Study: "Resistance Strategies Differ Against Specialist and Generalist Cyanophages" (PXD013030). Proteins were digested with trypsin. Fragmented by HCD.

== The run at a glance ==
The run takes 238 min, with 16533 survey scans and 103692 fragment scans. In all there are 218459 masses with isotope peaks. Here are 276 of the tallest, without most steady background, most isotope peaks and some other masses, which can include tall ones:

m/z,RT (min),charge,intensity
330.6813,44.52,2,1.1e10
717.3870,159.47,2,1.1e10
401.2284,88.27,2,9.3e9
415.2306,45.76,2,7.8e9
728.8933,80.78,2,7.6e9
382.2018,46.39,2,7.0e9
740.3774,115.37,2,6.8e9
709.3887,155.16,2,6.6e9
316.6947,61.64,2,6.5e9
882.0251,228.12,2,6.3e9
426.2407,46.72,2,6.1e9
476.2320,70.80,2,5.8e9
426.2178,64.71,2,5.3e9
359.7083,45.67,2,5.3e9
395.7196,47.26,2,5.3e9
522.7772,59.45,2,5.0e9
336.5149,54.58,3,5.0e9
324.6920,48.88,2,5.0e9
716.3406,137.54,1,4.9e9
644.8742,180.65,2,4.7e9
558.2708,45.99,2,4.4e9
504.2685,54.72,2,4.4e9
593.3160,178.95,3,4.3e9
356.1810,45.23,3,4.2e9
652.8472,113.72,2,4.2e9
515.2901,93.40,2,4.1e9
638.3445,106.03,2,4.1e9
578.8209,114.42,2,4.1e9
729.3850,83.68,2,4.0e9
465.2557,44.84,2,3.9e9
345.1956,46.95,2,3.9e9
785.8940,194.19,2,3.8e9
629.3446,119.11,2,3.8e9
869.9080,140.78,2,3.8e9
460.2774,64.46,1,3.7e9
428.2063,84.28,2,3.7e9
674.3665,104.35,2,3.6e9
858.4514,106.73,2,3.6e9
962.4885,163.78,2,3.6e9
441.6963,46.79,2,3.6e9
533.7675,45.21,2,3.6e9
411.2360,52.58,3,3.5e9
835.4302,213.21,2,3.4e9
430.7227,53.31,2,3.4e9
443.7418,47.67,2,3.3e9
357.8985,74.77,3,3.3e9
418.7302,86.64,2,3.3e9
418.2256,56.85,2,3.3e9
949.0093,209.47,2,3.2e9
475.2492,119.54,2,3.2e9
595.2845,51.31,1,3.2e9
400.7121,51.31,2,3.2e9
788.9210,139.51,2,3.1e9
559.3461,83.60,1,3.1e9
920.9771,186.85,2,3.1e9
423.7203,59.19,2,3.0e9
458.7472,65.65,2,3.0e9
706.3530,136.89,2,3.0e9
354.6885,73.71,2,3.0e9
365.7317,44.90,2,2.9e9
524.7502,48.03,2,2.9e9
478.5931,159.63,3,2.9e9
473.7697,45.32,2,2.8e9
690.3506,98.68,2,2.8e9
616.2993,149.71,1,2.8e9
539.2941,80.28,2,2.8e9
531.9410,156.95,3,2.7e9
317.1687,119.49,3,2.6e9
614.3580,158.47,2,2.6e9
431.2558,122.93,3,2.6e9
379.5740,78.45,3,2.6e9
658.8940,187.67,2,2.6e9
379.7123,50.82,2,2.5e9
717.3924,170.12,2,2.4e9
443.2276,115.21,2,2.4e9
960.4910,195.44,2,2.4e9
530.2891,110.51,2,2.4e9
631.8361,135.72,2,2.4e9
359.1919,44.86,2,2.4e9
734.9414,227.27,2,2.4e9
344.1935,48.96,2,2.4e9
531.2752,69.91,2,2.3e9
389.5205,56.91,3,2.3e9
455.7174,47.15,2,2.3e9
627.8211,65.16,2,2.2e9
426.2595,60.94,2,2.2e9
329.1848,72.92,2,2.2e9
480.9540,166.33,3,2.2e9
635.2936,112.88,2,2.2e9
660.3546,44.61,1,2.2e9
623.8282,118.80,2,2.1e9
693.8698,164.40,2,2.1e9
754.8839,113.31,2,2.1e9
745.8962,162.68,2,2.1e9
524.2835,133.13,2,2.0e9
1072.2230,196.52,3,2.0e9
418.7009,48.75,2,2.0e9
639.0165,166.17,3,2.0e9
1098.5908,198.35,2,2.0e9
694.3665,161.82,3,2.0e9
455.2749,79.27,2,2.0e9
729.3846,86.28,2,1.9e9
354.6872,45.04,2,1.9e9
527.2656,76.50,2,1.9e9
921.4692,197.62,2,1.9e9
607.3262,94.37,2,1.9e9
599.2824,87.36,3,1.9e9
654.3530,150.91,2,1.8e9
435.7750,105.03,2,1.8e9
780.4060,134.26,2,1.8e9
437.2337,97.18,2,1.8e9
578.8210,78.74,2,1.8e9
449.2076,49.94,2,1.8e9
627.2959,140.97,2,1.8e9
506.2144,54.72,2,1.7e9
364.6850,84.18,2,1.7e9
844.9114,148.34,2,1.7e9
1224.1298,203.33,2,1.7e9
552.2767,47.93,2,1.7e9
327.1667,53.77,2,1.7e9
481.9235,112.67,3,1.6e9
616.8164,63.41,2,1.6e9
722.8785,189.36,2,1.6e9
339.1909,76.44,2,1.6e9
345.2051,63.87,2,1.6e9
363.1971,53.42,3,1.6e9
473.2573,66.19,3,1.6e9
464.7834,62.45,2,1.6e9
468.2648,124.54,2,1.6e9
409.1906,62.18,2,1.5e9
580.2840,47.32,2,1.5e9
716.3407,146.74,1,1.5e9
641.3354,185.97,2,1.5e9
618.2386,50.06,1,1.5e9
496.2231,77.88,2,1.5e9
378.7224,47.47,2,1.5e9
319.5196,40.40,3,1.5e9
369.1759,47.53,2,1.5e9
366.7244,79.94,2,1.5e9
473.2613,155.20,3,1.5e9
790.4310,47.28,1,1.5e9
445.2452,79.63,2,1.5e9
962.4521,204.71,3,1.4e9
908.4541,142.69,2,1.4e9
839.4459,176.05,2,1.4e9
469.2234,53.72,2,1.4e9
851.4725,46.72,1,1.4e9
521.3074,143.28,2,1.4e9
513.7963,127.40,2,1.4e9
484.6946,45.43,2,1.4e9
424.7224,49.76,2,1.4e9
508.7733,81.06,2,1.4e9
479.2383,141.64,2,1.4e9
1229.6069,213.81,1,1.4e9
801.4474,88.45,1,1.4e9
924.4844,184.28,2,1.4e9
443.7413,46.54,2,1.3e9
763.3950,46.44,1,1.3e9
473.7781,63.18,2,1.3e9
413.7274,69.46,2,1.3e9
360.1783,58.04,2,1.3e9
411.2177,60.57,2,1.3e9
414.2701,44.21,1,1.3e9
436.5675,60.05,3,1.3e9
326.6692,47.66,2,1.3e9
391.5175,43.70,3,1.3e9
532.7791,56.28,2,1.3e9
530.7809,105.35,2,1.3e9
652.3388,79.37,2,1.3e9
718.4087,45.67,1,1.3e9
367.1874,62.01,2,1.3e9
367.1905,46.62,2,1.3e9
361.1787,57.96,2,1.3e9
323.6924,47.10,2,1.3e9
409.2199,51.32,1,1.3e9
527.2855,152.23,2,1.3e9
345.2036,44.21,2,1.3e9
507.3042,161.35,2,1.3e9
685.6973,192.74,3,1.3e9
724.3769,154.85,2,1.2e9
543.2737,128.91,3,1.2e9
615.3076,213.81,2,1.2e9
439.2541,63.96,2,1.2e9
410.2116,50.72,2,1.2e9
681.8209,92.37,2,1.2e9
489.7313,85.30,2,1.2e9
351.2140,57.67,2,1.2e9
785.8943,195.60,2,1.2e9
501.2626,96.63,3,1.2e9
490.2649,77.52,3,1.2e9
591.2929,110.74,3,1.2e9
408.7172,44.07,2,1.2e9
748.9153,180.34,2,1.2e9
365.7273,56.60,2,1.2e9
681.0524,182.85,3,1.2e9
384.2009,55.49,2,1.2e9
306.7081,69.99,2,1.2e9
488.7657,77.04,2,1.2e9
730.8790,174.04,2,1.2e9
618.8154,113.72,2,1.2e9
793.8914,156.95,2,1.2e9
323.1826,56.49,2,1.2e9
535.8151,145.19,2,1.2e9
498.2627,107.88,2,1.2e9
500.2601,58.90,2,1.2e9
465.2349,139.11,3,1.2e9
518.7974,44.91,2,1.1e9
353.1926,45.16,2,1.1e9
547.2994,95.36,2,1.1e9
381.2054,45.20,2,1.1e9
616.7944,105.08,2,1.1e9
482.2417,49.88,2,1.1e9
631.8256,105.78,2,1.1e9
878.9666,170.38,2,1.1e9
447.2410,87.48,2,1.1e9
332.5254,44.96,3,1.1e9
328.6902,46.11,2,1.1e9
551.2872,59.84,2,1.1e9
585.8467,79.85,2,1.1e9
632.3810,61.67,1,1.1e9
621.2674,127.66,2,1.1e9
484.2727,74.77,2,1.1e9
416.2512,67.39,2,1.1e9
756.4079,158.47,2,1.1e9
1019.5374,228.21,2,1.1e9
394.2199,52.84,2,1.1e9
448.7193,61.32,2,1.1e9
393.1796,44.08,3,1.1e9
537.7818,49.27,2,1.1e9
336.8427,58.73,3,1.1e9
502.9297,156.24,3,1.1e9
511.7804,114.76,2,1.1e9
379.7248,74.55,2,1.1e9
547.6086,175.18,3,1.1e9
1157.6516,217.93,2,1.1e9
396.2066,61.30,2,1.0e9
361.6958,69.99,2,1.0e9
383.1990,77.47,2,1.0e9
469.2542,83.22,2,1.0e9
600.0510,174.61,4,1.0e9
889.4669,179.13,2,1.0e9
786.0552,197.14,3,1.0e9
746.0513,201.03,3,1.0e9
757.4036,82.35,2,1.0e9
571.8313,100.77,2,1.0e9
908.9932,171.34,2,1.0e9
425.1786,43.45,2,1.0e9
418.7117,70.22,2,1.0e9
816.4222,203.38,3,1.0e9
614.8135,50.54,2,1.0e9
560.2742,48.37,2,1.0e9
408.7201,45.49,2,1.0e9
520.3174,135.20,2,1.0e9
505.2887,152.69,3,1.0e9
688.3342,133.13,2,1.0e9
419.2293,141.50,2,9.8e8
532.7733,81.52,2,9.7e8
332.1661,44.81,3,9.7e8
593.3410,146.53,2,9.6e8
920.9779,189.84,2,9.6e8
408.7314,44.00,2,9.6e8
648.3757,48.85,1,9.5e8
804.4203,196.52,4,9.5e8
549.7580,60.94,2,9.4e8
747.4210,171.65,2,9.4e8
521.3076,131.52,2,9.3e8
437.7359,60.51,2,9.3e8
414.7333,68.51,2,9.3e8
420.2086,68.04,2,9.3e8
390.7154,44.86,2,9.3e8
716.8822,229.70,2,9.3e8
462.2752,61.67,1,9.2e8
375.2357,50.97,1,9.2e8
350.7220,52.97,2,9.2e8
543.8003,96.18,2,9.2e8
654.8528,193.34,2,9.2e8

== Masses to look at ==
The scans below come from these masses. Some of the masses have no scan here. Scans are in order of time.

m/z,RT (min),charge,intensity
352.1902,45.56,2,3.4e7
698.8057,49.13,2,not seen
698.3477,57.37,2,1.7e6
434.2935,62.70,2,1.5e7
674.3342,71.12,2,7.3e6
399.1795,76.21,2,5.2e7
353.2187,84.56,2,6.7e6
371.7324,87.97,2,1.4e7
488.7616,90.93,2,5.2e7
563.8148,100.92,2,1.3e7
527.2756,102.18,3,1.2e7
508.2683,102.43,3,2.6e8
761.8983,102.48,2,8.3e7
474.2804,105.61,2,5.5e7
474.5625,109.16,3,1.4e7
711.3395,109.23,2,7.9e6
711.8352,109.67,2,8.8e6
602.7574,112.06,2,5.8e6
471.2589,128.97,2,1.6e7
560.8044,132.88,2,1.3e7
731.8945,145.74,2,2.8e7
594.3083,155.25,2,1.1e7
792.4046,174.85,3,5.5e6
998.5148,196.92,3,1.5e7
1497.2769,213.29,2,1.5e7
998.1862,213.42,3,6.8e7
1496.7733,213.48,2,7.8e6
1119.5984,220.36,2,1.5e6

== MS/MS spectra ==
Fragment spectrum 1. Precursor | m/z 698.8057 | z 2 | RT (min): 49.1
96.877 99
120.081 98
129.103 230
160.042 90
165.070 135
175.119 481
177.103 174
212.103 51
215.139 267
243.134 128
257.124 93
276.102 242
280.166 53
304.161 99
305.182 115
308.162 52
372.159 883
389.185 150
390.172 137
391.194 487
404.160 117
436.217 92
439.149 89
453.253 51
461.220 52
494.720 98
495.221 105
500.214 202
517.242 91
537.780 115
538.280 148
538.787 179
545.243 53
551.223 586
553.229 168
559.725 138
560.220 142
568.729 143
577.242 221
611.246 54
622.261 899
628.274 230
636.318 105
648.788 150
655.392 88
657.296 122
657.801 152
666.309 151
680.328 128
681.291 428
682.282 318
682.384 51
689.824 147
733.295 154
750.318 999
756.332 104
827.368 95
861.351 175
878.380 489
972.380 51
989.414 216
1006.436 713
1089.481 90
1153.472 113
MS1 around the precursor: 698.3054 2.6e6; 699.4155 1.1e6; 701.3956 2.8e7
Assignment: ELM(+15.99)QQQAC(+57.02)SER as its M+1 isotope
Match probability: 99%
Alternative assignments: none
Fragment ions: 750.318 y6; 622.261 y5; 372.159 b3-H2O; 1006.436 y8; 551.223 y4; 878.380 y7; 391.194 y3; 175.119 y1; 215.139 a2; 276.102 int M(+15.99)Q; 628.274 b5-H2O; 577.242 y9++; 989.414 y8-NH3; 500.214 b4-H2O; 861.351 y7-NH3; 733.295 y6-NH3; 666.309 p-CH4SO++; 389.185 int LM(+15.99)Q; 568.729 y9-NH3++; 390.172 b3; 243.134 b2; 404.160 int M(+15.99)QQ; 1153.472 y9; 495.221 y8-H2O++ 13C; 756.332 b6-H2O; 304.161 y2; 494.720 y8-H2O++; 827.368 b7-H2O; 257.124 int QQ; 517.242 int LM(+15.99)QQ; 1089.481 y9-CH4SO; 545.243 y9-CH4SO++

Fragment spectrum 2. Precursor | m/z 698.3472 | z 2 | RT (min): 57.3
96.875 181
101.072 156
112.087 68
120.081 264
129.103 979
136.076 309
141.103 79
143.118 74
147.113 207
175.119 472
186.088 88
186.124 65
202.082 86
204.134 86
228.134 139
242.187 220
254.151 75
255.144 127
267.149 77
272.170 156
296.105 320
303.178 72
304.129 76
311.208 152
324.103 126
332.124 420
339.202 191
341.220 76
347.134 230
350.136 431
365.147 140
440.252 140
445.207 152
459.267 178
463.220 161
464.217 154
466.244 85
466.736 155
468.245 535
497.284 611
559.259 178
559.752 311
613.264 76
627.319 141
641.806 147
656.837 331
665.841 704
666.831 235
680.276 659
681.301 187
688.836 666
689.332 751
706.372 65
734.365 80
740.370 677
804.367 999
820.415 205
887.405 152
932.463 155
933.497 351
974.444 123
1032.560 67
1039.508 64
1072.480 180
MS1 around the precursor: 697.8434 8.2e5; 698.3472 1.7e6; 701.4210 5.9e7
Assignment: unassigned

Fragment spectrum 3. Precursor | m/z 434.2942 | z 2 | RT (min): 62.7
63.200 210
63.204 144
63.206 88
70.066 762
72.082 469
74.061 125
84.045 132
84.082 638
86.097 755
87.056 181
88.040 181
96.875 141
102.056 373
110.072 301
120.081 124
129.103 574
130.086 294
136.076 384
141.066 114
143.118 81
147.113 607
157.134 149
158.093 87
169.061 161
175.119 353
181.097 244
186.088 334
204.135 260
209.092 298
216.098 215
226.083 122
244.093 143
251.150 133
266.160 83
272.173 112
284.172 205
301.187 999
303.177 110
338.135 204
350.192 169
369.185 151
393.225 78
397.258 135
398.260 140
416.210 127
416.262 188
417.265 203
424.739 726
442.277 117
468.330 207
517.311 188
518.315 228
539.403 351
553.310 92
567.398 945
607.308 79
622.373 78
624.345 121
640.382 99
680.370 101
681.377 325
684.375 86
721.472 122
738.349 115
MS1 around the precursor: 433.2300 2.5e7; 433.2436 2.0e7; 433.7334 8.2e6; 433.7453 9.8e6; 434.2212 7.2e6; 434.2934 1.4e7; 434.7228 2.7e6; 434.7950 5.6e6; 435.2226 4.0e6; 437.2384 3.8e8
Assignment: RVIVVPGK
Match probability: 98%
Alternative assignments: none
Fragment ions: 301.187 y3; 567.398 b5; 70.066 P immonium; 86.097 L/I immonium; 84.082 K-NH3 immonium; 147.113 y1; 129.103 y1-H2O; 72.082 V immonium; 539.403 a5; 130.086 y1-NH3; 204.135 y2; 468.330 b4; 721.472 b7

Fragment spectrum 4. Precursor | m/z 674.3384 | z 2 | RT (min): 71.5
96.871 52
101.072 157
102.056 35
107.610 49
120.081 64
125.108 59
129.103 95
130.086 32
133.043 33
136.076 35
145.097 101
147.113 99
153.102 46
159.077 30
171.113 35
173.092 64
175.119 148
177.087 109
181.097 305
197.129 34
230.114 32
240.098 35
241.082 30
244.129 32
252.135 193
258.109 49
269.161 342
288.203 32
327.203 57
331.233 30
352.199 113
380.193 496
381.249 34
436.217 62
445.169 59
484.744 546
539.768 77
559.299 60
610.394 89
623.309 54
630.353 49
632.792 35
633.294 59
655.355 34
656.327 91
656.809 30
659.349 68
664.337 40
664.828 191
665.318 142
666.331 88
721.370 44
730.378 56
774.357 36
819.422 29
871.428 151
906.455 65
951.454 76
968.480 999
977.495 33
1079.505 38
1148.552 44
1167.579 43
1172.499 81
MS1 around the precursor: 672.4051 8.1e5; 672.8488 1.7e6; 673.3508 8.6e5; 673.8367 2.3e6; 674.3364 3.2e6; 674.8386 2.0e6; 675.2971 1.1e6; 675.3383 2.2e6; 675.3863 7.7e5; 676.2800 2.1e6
Assignment: not identified

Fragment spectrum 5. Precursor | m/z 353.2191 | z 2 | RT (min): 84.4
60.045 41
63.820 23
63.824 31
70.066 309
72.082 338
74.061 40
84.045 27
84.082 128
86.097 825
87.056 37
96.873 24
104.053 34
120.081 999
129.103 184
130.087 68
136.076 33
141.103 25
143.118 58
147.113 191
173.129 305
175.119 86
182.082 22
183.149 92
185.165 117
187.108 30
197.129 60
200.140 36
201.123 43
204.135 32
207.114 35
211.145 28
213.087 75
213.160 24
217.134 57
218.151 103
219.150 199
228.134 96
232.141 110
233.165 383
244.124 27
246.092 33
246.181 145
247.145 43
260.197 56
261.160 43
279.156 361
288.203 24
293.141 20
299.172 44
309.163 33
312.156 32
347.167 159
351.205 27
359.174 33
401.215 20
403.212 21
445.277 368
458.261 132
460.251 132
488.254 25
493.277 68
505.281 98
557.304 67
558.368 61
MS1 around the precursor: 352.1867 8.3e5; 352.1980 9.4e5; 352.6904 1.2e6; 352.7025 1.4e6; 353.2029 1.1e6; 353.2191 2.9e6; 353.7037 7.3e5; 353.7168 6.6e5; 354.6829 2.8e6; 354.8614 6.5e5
Assignment: FIGGIAK
Match probability: 85%
Alternative assignments: none
Fragment ions: 120.081 F immonium; 86.097 L/I immonium; 233.165 a2; 445.277 y5; 147.113 y1; 129.103 y1-H2O; 84.082 K-NH3 immonium; 218.151 y2; 228.134 int IGG; 130.087 y1-NH3; 558.368 y6; 299.172 int GGIA; 201.123 y2-NH3; 261.160 b2; 200.140 y2-H2O

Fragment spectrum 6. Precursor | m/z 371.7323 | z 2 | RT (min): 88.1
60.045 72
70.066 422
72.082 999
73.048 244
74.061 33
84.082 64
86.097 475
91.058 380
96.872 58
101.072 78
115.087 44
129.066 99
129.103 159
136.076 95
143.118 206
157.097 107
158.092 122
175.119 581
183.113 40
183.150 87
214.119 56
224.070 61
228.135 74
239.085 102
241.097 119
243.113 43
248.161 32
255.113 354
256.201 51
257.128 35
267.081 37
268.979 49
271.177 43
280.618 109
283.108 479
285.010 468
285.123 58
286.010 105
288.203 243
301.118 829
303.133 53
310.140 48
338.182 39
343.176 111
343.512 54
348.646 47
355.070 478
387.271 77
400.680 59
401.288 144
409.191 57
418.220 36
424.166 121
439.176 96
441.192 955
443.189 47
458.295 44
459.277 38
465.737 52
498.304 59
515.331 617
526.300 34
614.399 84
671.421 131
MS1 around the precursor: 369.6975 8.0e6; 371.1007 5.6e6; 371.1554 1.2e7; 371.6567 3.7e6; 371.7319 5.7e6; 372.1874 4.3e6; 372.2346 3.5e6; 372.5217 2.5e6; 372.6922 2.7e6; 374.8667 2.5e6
Assignment: AGVVQLR
Match probability: 95%
Alternative assignments: none
Fragment ions: 72.082 V immonium; 515.331 y4; 175.119 y1; 86.097 L/I immonium; 288.203 y2; 671.421 y6; 158.092 y1-NH3; 129.066 b2; 614.399 y5; 101.072 a2; 228.135 b3; 498.304 y4-NH3; 271.177 y2-NH3

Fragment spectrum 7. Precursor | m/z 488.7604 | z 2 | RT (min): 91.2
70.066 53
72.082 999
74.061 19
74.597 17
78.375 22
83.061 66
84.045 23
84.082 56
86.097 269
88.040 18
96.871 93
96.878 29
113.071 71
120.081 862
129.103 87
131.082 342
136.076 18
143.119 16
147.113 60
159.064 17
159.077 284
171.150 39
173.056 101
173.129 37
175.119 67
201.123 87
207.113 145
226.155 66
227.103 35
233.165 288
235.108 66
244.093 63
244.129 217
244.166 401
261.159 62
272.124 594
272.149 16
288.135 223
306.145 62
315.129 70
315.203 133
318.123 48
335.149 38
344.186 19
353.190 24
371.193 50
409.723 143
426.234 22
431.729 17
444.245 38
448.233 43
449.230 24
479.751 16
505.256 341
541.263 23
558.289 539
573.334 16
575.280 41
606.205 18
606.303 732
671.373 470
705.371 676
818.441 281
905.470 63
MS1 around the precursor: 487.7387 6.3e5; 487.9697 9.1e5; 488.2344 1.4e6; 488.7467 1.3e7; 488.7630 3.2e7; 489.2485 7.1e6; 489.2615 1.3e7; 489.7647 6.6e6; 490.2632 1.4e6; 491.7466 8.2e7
Assignment: no peptide assigned

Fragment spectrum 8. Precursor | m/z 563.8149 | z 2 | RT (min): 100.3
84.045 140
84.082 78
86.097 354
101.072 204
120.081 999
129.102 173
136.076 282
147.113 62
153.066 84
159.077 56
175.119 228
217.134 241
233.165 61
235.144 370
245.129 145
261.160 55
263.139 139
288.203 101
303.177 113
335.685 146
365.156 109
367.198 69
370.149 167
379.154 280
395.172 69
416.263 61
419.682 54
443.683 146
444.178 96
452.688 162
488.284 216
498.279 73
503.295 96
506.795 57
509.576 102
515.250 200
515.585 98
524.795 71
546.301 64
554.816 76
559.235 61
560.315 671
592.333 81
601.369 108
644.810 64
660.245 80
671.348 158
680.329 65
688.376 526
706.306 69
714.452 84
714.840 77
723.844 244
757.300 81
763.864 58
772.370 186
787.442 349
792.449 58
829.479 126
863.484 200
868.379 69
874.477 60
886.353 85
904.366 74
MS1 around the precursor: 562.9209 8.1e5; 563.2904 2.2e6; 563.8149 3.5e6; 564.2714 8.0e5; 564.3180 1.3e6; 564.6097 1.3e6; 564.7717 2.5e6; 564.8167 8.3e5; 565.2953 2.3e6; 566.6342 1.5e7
Assignment: none found

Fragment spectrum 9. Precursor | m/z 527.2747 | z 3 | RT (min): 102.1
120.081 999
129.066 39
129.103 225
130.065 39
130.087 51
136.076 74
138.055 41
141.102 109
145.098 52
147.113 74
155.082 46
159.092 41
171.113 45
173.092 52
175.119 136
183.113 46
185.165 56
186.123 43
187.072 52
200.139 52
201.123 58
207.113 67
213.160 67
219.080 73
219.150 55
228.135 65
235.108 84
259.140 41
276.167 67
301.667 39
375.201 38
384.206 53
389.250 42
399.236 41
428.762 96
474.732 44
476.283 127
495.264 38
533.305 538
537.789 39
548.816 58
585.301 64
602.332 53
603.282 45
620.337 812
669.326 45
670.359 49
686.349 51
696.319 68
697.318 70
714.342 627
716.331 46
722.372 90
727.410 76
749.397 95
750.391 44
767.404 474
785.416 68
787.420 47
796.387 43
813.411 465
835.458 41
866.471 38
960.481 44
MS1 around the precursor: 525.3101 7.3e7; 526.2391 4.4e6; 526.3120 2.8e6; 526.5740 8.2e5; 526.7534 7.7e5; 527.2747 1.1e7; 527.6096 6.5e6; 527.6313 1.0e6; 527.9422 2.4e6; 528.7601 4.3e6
Assignment: K(+57.02)VNEGEVFSGSITR
Match probability: 35%
Alternative assignments: (+57.02)-KVNEGEVFSGSITR (15%)
Fragment ions (best match): 120.081 F immonium; 620.337 y6; 714.342 b6; 533.305 y5; 767.404 y7; 813.411 b7; 175.119 y1; 476.283 y4; 749.397 y7-H2O; 235.108 int FS; 697.318 b6-NH3; 785.416 a7; 276.167 y2; 207.113 int FS-CO; 585.301 b5; 201.123 int SI; 602.332 y6-H2O; 384.206 y7++; 187.072 int EG; 686.349 a6; 183.113 int SI-H2O; 960.481 b8; 796.387 b7-NH3; 186.123 y3-H2O++; 389.250 y3; 399.236 b3; 259.140 y2-NH3; 301.667 y6-H2O++; 375.201 y7-H2O++; 866.471 y8

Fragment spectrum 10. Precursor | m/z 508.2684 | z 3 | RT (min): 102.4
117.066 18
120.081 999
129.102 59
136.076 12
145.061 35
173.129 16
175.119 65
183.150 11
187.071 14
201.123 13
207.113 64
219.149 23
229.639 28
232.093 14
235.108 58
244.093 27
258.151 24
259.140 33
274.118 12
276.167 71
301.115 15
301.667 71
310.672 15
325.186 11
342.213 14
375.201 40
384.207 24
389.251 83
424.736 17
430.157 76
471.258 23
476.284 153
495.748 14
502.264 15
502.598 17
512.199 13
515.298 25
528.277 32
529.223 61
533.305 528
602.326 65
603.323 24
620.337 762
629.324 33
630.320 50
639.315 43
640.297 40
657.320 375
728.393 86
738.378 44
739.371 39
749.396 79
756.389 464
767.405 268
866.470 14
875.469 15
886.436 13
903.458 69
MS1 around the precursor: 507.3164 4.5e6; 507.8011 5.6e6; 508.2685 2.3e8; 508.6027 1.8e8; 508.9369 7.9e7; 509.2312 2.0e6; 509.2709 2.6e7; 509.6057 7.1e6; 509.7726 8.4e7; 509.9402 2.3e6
Assignment: KVNEGEVFSGSITR
Match probability: 99%
Alternative assignments: none
Fragment ions: 120.081 F immonium; 620.337 y6; 533.305 y5; 756.389 b7; 657.320 b6; 767.405 y7; 476.284 y4; 728.393 a7; 389.251 y3; 749.396 y7-H2O; 430.157 int NEGE; 301.667 y6-H2O++; 276.167 y2; 903.458 b8; 602.326 y6-H2O; 175.119 y1; 207.113 int FS-CO; 235.108 int FS; 738.378 b7-H2O; 639.315 b6-H2O; 375.201 y7-H2O++; 640.297 b6-NH3; 145.061 int SG; 259.140 y2-NH3; 629.324 a6; 528.277 b5; 229.639 y4-H2O++; 244.093 int NE; 515.298 y5-H2O; 384.207 y7++; 258.151 y5-H2O++; 471.258 b4; 117.066 int SG-CO; 502.598 p-H2O+++ 13C; 424.736 y8-H2O++; 173.129 int SI-CO; 875.469 a8; 301.115 int NEG; 502.264 p-H2O+++; 310.672 y6++; 187.071 int EG; 232.093 int SGS; 495.748 b9++; 342.213 b3; 866.470 y8; 201.123 int SI; 886.436 b8-NH3; 325.186 b3-NH3

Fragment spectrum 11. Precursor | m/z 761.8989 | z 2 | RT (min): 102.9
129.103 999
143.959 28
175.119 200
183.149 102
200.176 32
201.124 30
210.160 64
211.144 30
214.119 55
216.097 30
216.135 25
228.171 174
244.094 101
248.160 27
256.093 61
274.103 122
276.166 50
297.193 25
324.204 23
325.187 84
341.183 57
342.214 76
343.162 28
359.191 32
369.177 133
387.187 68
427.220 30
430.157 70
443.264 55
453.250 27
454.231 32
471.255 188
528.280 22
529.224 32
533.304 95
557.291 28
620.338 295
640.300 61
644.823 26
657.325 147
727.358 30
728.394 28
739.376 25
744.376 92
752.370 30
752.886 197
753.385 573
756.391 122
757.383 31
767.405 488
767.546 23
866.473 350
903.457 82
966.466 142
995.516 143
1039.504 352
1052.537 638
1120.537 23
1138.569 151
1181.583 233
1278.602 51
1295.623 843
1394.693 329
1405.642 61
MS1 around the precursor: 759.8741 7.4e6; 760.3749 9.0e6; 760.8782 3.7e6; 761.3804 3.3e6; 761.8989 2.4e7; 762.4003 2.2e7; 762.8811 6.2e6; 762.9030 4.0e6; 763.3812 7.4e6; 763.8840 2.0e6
The same neutral mass as scan 10, in a different charge state. The peaks in common include scan 10's b7, b8, y1, y2, y5, y6, y7 and y8.
Assignment: KVNEGEVFSGSITR
Match probability: 99%
Alternative assignments: none
Fragment ions: 1295.623 y12; 1052.537 y10; 753.385 p-NH3++; 767.405 y7; 866.473 y8; 1394.693 y13; 620.338 y6; 1181.583 y11; 175.119 y1; 752.886 p-H2O++; 471.255 b4; 228.171 b2; 657.325 b6; 995.516 y9; 756.391 b7; 244.094 int NE; 533.304 y5; 325.187 b3-NH3; 903.457 b8; 342.214 b3; 430.157 int NEGE; 210.160 b2-H2O; 640.300 b6-NH3; 214.119 int VN; 443.264 a4; 1278.602 y12-NH3; 276.166 y2; 200.176 a2; 454.231 b4-NH3; 359.191 int GSIT; 216.097 int NE-CO; 201.124 int SI; 211.144 b2-NH3; 728.394 a7; 343.162 int VNE; 453.250 b4-H2O; 324.204 b3-H2O; 528.280 b5

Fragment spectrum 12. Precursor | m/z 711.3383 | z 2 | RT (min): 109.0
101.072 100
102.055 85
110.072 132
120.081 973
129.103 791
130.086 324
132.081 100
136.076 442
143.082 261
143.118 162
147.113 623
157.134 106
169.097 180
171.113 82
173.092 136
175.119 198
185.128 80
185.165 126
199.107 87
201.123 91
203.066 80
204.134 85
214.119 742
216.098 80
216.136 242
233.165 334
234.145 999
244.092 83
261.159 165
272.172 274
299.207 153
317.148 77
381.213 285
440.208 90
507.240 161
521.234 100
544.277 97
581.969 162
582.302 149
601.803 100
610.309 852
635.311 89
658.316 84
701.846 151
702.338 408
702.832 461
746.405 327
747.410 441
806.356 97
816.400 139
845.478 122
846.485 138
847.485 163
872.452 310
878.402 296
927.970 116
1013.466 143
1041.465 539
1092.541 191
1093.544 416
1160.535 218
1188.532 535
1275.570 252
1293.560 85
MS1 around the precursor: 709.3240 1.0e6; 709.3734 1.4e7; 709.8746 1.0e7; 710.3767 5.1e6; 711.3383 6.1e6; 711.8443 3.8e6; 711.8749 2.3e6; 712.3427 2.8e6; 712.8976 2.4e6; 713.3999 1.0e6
Assignment: SDLYRENYFSK
Match probability: 99%
Alternative assignments: none
Fragment ions: 234.145 y2; 120.081 F immonium; 610.309 y9++; 129.103 y1-H2O; 147.113 y1; 1041.465 b8; 1188.532 b9; 702.832 p-NH3++; 136.076 Y immonium; 702.338 p-H2O++; 130.086 y1-NH3; 878.402 b7; 381.213 y3; 1275.570 b10; 216.136 y2-H2O; 1160.535 a9; 1013.466 a8; 521.234 b8++; 544.277 y4; 635.311 b5; 102.055 E immonium; 658.316 y5; 244.092 int EN; 216.098 int EN-CO; 203.066 b2

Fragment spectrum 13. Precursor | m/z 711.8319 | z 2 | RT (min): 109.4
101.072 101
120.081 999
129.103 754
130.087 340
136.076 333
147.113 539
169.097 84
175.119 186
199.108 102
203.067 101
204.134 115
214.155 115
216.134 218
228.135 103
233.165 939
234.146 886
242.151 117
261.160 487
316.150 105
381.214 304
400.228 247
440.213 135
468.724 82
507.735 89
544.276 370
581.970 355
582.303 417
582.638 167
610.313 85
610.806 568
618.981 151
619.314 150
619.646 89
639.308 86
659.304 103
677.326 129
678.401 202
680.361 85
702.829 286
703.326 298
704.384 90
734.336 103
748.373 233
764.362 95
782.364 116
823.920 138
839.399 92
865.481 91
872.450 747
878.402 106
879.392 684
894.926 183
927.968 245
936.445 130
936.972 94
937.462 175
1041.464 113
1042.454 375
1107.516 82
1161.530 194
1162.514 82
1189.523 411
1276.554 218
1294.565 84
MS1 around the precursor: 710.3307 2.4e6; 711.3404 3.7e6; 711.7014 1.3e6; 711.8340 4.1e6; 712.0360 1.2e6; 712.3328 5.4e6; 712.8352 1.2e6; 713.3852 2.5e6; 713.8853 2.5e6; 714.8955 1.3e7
Against scan 12, this peptide measures about 0.99 Da heavier. Recurring here: scan 12's b2, y1, y2, y3 and y4. Shifted by that mass: scan 12's b7 to 879.392, b8 to 1042.454, b9 to 1189.523, b10 to 1276.554, y5 to 659.304.
Assignment: SDLYREN(+0.98)YFSK
Match probability: 99%
Alternative assignments: none
Fragment ions: 120.081 F immonium; 234.146 y2; 129.103 y1-H2O; 879.392 b7; 610.806 y9++; 147.113 y1; 1189.523 b9; 1042.454 b8; 544.276 y4; 130.087 y1-NH3; 136.076 Y immonium; 381.214 y3; 703.326 p-NH3++; 702.829 p-H2O++; 216.134 y2-H2O; 1276.554 b10; 1161.530 a9; 316.150 b3; 659.304 y5; 203.067 b2; 764.362 b6; 1107.516 y8

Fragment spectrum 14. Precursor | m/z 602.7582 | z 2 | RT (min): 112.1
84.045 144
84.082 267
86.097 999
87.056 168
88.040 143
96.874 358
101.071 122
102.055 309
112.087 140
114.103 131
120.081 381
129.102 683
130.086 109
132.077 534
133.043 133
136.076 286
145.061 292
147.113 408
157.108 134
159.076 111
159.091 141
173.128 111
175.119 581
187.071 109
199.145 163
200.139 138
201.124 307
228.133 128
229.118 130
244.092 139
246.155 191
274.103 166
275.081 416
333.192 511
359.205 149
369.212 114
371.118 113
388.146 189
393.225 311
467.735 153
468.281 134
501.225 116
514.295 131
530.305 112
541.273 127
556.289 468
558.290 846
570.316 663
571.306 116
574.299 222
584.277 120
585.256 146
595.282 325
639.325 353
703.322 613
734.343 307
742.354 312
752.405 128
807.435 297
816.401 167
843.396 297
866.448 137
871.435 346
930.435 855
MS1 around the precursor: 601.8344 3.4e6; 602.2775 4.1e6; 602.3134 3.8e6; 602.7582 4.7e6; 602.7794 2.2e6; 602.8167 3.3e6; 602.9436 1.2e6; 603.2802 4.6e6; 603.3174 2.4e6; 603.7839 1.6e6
Assignment: NC(+57.02)STFSDFAR
Match probability: 99%
Alternative assignments: none
Fragment ions: 930.435 y8; 175.119 y1; 275.081 b2; 120.081 F immonium; 595.282 y5; 742.354 y6; 393.225 y3; 843.396 y7; 246.155 y2; 87.056 a1; 88.040 D immonium; 112.087 R-NH3 immonium; 157.108 y1-H2O; 133.043 C(cam) immonium

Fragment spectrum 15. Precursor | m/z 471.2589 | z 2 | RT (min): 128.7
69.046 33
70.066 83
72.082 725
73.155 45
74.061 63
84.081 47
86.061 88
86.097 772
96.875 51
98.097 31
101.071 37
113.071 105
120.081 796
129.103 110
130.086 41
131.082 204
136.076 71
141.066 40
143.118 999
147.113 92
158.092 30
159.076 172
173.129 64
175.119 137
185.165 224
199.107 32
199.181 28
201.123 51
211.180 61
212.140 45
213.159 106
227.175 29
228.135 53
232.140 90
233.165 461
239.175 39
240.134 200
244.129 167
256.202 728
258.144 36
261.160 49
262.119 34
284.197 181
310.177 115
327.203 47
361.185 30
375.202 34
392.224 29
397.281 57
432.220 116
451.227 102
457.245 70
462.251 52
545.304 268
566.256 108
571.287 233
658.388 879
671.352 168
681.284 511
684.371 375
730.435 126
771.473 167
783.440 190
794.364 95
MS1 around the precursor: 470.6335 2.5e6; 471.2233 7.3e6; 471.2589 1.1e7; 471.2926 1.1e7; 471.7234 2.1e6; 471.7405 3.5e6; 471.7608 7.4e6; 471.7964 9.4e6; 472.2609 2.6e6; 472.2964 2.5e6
Assignment: GTVLNFYK
Match probability: 99%
Alternative assignments: none
Fragment ions: 120.081 F immonium; 86.097 L/I immonium; 72.082 V immonium; 684.371 y5; 571.287 y4; 131.082 a2; 240.134 b3-H2O; 783.440 y6; 159.076 b2; 310.177 y2; 129.103 y1-H2O; 147.113 y1; 136.076 Y immonium; 457.245 y3; 74.061 T immonium; 462.251 p-H2O++; 84.081 K-NH3 immonium; 327.203 int VLN; 130.086 y1-NH3; 141.066 b2-H2O; 258.144 b3; 375.202 int LNF; 392.224 y6++

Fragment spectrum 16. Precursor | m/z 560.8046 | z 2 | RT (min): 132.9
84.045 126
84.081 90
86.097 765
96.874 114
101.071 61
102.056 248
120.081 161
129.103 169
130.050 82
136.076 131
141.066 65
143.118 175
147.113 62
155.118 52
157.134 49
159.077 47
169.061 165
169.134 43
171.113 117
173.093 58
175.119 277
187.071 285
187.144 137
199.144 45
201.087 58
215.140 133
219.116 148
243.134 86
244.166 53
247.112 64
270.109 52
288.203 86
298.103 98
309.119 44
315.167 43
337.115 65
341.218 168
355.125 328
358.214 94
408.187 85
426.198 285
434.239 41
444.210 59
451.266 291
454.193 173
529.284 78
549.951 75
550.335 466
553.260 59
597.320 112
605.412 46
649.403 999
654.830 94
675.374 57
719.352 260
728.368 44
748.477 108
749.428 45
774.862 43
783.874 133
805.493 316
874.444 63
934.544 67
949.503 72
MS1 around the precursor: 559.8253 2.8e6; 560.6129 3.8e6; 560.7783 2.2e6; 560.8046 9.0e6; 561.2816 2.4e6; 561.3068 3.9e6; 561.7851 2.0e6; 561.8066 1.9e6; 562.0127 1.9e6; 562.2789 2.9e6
Assignment: EGEGVVVYLR
Match probability: 99%
Alternative assignments: none
Fragment ions: 649.403 y5; 86.097 L/I immonium; 550.335 y4; 355.125 b4-H2O; 805.493 y7; 451.266 y3; 187.071 b2; 175.119 y1; 102.056 a1; 454.193 b5-H2O; 169.061 b2-H2O; 136.076 Y immonium; 84.045 E-H2O immonium; 748.477 y6; 298.103 b3-H2O; 288.203 y2; 934.544 y8; 553.260 b6-H2O; 159.077 a2; 199.144 int VV; 434.239 y3-NH3

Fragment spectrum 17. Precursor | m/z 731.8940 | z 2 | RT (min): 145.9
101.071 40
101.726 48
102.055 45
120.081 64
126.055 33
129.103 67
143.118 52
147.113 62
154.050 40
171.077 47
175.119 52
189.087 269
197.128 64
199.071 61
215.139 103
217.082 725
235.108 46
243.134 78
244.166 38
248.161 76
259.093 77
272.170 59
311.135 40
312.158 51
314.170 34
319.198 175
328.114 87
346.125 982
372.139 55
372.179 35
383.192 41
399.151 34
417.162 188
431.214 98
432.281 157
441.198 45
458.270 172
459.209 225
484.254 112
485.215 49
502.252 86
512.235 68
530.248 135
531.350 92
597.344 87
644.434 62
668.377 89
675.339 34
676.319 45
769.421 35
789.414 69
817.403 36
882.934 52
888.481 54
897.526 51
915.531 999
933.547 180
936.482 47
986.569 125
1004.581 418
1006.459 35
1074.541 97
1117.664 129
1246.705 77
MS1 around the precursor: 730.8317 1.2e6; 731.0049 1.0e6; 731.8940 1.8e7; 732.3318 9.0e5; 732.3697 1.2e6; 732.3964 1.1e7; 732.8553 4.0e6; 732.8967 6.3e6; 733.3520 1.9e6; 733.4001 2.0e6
Assignment: SEEIAW(+15.99)SIVIATK
Match probability: 75%
Alternative assignments: none
Fragment ions: 915.531 y8-H2O; 346.125 b3; 217.082 b2; 1004.581 y9; 189.087 a2; 459.209 b4; 933.547 y8; 319.198 y3; 458.270 y8-H2O++; 432.281 y4; 530.248 b5; 1117.664 y10; 986.569 y9-H2O; 215.139 int EI-CO; 431.214 a4; 531.350 y5; 328.114 b3-H2O; 502.252 a5; 243.134 int EI; 1246.705 y11; 259.093 int EE; 248.161 y2; 512.235 b5-H2O; 129.103 y1-H2O; 147.113 y1; 644.434 y6; 199.071 b2-H2O; 441.198 b4-H2O; 102.055 E immonium; 372.179 int EEI; 314.170 int EIA

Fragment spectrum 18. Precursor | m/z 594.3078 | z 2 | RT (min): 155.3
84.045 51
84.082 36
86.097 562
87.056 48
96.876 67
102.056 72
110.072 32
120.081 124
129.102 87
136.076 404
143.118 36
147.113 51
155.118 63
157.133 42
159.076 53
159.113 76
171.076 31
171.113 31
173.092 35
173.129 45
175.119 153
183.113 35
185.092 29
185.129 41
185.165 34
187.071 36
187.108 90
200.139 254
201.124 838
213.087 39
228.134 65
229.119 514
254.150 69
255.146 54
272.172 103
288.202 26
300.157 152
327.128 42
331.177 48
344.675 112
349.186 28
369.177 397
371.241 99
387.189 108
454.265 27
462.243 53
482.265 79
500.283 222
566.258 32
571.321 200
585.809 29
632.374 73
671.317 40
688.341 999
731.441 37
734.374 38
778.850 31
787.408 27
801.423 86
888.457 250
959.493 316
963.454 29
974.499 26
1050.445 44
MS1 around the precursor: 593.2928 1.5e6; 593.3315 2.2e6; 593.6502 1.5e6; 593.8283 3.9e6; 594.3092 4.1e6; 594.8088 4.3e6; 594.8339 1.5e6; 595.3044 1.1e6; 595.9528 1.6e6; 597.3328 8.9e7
Assignment: DIASIPETWR
Match probability: 99%
Alternative assignments: none
Fragment ions: 688.341 y5; 201.124 a2; 86.097 L/I immonium; 229.119 b2; 369.177 b4-H2O; 959.493 y8; 888.457 y7; 175.119 y1; 300.157 b3; 344.675 y5++; 387.189 b4; 801.423 y6; 482.265 b5-H2O; 102.056 E immonium; 462.243 y3; 159.076 int AS; 84.045 E-H2O immonium; 157.133 int IA-CO; 185.129 int IA; 671.317 y5-NH3

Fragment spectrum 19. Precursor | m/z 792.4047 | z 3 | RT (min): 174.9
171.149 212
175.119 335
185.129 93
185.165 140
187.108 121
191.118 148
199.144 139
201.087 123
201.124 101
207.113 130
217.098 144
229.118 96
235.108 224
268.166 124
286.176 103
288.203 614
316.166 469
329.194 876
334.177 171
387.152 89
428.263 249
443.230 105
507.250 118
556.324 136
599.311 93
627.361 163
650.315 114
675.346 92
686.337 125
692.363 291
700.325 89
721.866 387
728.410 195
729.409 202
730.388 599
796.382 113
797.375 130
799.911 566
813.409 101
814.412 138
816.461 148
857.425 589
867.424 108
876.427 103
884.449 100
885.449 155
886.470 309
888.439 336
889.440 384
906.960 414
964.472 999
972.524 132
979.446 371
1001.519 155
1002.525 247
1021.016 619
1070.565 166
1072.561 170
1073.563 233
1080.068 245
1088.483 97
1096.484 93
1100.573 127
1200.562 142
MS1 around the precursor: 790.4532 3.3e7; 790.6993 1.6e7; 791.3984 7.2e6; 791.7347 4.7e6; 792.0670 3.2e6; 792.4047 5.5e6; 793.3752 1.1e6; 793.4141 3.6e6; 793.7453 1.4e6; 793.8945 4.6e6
Assignment: FSVIDVDGVPTLQREEEGDLR as its M+1 isotope
Match probability: 90%
Alternative assignments: none
Fragment ions: 964.472 y17++; 1021.016 y18++; 288.203 y2; 857.425 y15++; 799.911 y14++; 316.166 b3-H2O; 906.960 y16++; 721.866 y12++; 175.119 y1; 235.108 b2; 334.177 b3; 217.098 b2-H2O; 207.113 a2; 187.108 int SV; 443.230 y4-NH3; 201.124 int ID-CO; 884.449 b16-H2O++; 229.118 int ID; 700.325 y6-H2O; 387.152 int DVDG

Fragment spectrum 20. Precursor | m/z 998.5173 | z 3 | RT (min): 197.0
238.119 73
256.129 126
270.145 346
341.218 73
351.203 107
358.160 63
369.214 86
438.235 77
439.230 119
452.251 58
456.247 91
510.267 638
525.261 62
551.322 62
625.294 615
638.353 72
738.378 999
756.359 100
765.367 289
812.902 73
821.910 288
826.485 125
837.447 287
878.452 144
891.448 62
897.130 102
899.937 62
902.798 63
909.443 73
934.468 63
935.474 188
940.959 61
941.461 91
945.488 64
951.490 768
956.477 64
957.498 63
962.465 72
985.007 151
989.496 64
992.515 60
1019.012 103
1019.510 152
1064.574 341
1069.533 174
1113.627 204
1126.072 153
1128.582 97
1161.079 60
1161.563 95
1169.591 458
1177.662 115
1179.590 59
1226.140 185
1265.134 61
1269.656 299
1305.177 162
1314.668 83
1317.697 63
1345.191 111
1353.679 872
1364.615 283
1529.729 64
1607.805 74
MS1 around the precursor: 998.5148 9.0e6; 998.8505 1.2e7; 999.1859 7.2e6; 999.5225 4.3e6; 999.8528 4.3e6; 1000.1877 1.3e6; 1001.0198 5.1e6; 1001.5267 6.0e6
Assignment: SSLPASLSLTRPC(+57.02)SETELLNVIN(+0.98)ATYR
Match probability: 99%
Alternative assignments: none
Fragment ions: 738.378 y6; 951.490 y8; 510.267 y4; 625.294 y5; 1169.591 y20++; 270.145 b3-H2O; 1064.574 y9; 1269.656 y22++; 837.447 y7; 1113.627 b11; 1226.140 y21++; 1069.533 y18++; 1305.177 y23++; 1126.072 y19++; 1019.510 y17++ 13C; 256.129 int PAS; 439.230 y3; 1177.662 y10; 1345.191 y24-NH3++; 1019.012 y17++; 1128.582 b21++; 456.247 b5; 941.461 y16++ 13C; 369.214 int SLPA; 438.235 b5-H2O; 238.119 int PAS-H2O; 341.218 int LLN; 638.353 b7-H2O; 956.477 b18-H2O++; 902.798 y24+++; 934.468 y8-NH3; 899.937 b17-H2O++; 940.959 y16++; 992.515 p-H2O+++; 1161.079 y20-NH3++

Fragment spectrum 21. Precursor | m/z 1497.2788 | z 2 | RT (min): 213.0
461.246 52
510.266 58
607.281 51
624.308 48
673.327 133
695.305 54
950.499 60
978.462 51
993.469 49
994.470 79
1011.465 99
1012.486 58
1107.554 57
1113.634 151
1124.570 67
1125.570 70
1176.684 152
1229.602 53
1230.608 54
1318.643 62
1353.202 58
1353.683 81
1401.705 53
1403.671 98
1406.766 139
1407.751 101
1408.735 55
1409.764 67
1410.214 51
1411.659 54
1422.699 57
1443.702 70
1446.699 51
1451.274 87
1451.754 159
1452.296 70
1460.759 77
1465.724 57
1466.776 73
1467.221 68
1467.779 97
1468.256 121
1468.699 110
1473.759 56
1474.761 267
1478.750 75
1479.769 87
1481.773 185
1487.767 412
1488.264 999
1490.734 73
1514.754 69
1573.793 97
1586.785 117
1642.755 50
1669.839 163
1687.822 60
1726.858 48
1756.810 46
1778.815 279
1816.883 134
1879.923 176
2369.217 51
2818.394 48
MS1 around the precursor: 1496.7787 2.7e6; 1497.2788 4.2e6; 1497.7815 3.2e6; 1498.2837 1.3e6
Assignment: SSLPASLSLTRPC(+57.02)SETELLNVINATYR as its M+1 isotope
Match probability: 90%
Alternative assignments: none
Fragment ions: 1488.264 p-NH3++; 1487.767 p-H2O++; 1879.923 y16; 1669.839 b16-H2O; 1176.684 y10; 1113.634 b11; 1406.766 y12; 1816.883 b17; 1586.785 b15; 1353.683 b13-NH3; 1125.570 y19++; 1409.764 y25++; 950.499 y8; 1687.822 b16; 1353.202 y24++; 510.266 y4; 607.281 y5-NH3; 2369.217 b22; 2818.394 b26; 624.308 y5

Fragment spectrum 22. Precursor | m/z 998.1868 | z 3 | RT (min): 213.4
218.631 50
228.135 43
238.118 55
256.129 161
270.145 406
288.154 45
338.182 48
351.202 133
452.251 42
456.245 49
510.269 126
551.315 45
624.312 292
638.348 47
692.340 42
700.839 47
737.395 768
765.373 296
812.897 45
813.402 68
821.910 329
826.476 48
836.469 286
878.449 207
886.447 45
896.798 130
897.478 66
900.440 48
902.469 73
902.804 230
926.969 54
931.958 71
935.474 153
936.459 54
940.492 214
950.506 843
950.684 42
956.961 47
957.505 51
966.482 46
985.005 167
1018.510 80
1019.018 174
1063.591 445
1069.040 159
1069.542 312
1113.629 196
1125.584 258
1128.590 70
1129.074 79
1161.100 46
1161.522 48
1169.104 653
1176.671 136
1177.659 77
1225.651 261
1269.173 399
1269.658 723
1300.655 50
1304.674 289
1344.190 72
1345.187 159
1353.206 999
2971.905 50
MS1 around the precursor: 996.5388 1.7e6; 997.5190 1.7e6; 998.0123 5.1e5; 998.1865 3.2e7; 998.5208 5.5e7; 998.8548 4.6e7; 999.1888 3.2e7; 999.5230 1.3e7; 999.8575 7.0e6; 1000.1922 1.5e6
Relative to scan 20, this peptide measures about 0.99 Da lighter. Recurring here: scan 20's b5, b11, b21++ and y4. Shifted by that mass: that scan's y5 to 624.312, y6 to 737.395, y7 to 836.469, y8 to 950.506, y9 to 1063.591.
Assignment: SSLPASLSLTRPC(+57.02)SETELLNVINATYR
Match probability: 99%
Alternative assignments: none
Fragment ions: 1353.206 y24++; 950.506 y8; 737.395 y6; 1169.104 y20++; 1063.591 y9; 270.145 b3-H2O; 1269.173 y22++; 1069.542 y18++ 13C; 624.312 y5; 1304.674 y23++; 836.469 y7; 1225.651 y21++; 1125.584 y19++; 902.804 y24+++ 13C; 1113.629 b11; 1019.018 y17++ 13C; 256.129 int PAS; 1069.040 y18++; 1176.671 y10; 510.269 y4; 1018.510 y17++; 902.469 y24+++; 1344.190 y24-H2O++; 931.958 y16-NH3++; 1128.590 b21++; 238.118 int PAS-H2O; 456.245 b5; 900.440 b17-NH3++; 338.182 y2; 638.348 b7-H2O; 956.961 b18-NH3++; 288.154 b3; 228.135 int LN

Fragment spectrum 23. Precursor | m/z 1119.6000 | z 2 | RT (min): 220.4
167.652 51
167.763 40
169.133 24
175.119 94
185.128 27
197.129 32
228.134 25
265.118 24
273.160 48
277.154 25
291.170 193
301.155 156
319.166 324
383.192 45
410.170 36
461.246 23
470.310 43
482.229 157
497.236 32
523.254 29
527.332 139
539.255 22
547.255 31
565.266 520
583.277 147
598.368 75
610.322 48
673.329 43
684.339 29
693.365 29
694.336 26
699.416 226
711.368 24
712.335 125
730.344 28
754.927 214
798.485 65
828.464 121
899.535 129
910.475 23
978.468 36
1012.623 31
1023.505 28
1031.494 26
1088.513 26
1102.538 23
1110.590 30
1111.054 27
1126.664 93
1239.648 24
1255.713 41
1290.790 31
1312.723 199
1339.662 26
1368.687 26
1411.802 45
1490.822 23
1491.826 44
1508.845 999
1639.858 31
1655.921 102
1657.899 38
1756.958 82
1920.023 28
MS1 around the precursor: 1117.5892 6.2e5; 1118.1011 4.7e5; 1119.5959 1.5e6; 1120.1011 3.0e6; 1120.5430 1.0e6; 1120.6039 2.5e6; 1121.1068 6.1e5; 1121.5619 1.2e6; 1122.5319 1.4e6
Assignment: none found

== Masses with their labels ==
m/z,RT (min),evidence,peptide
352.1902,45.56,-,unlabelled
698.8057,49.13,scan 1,ELM(+15.99)QQQAC(+57.02)SER as its M+1 isotope
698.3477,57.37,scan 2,unlabelled
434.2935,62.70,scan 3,RVIVVPGK
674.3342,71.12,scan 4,unlabelled
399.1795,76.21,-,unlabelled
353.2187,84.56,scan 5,FIGGIAK
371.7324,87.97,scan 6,AGVVQLR
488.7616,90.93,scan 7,unlabelled
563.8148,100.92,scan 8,unlabelled
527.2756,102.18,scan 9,K(+57.02)VNEGEVFSGSITR (only a guess)
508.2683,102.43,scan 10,KVNEGEVFSGSITR
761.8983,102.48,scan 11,KVNEGEVFSGSITR
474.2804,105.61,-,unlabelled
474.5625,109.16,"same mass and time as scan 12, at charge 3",SDLYRENYFSK
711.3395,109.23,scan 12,SDLYRENYFSK
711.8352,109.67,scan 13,SDLYREN(+0.98)YFSK
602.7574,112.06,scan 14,NC(+57.02)STFSDFAR
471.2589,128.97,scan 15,GTVLNFYK
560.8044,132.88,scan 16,EGEGVVVYLR
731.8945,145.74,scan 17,SEEIAW(+15.99)SIVIATK (uncertain)
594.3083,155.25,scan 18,DIASIPETWR
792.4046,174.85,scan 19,FSVIDVDGVPTLQREEEGDLR as its M+1 isotope
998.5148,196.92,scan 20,SSLPASLSLTRPC(+57.02)SETELLNVIN(+0.98)ATYR
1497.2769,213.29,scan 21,SSLPASLSLTRPC(+57.02)SETELLNVINATYR as its M+1 isotope
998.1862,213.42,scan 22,SSLPASLSLTRPC(+57.02)SETELLNVINATYR
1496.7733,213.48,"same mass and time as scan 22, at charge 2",SSLPASLSLTRPC(+57.02)SETELLNVINATYR
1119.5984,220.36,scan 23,unlabelled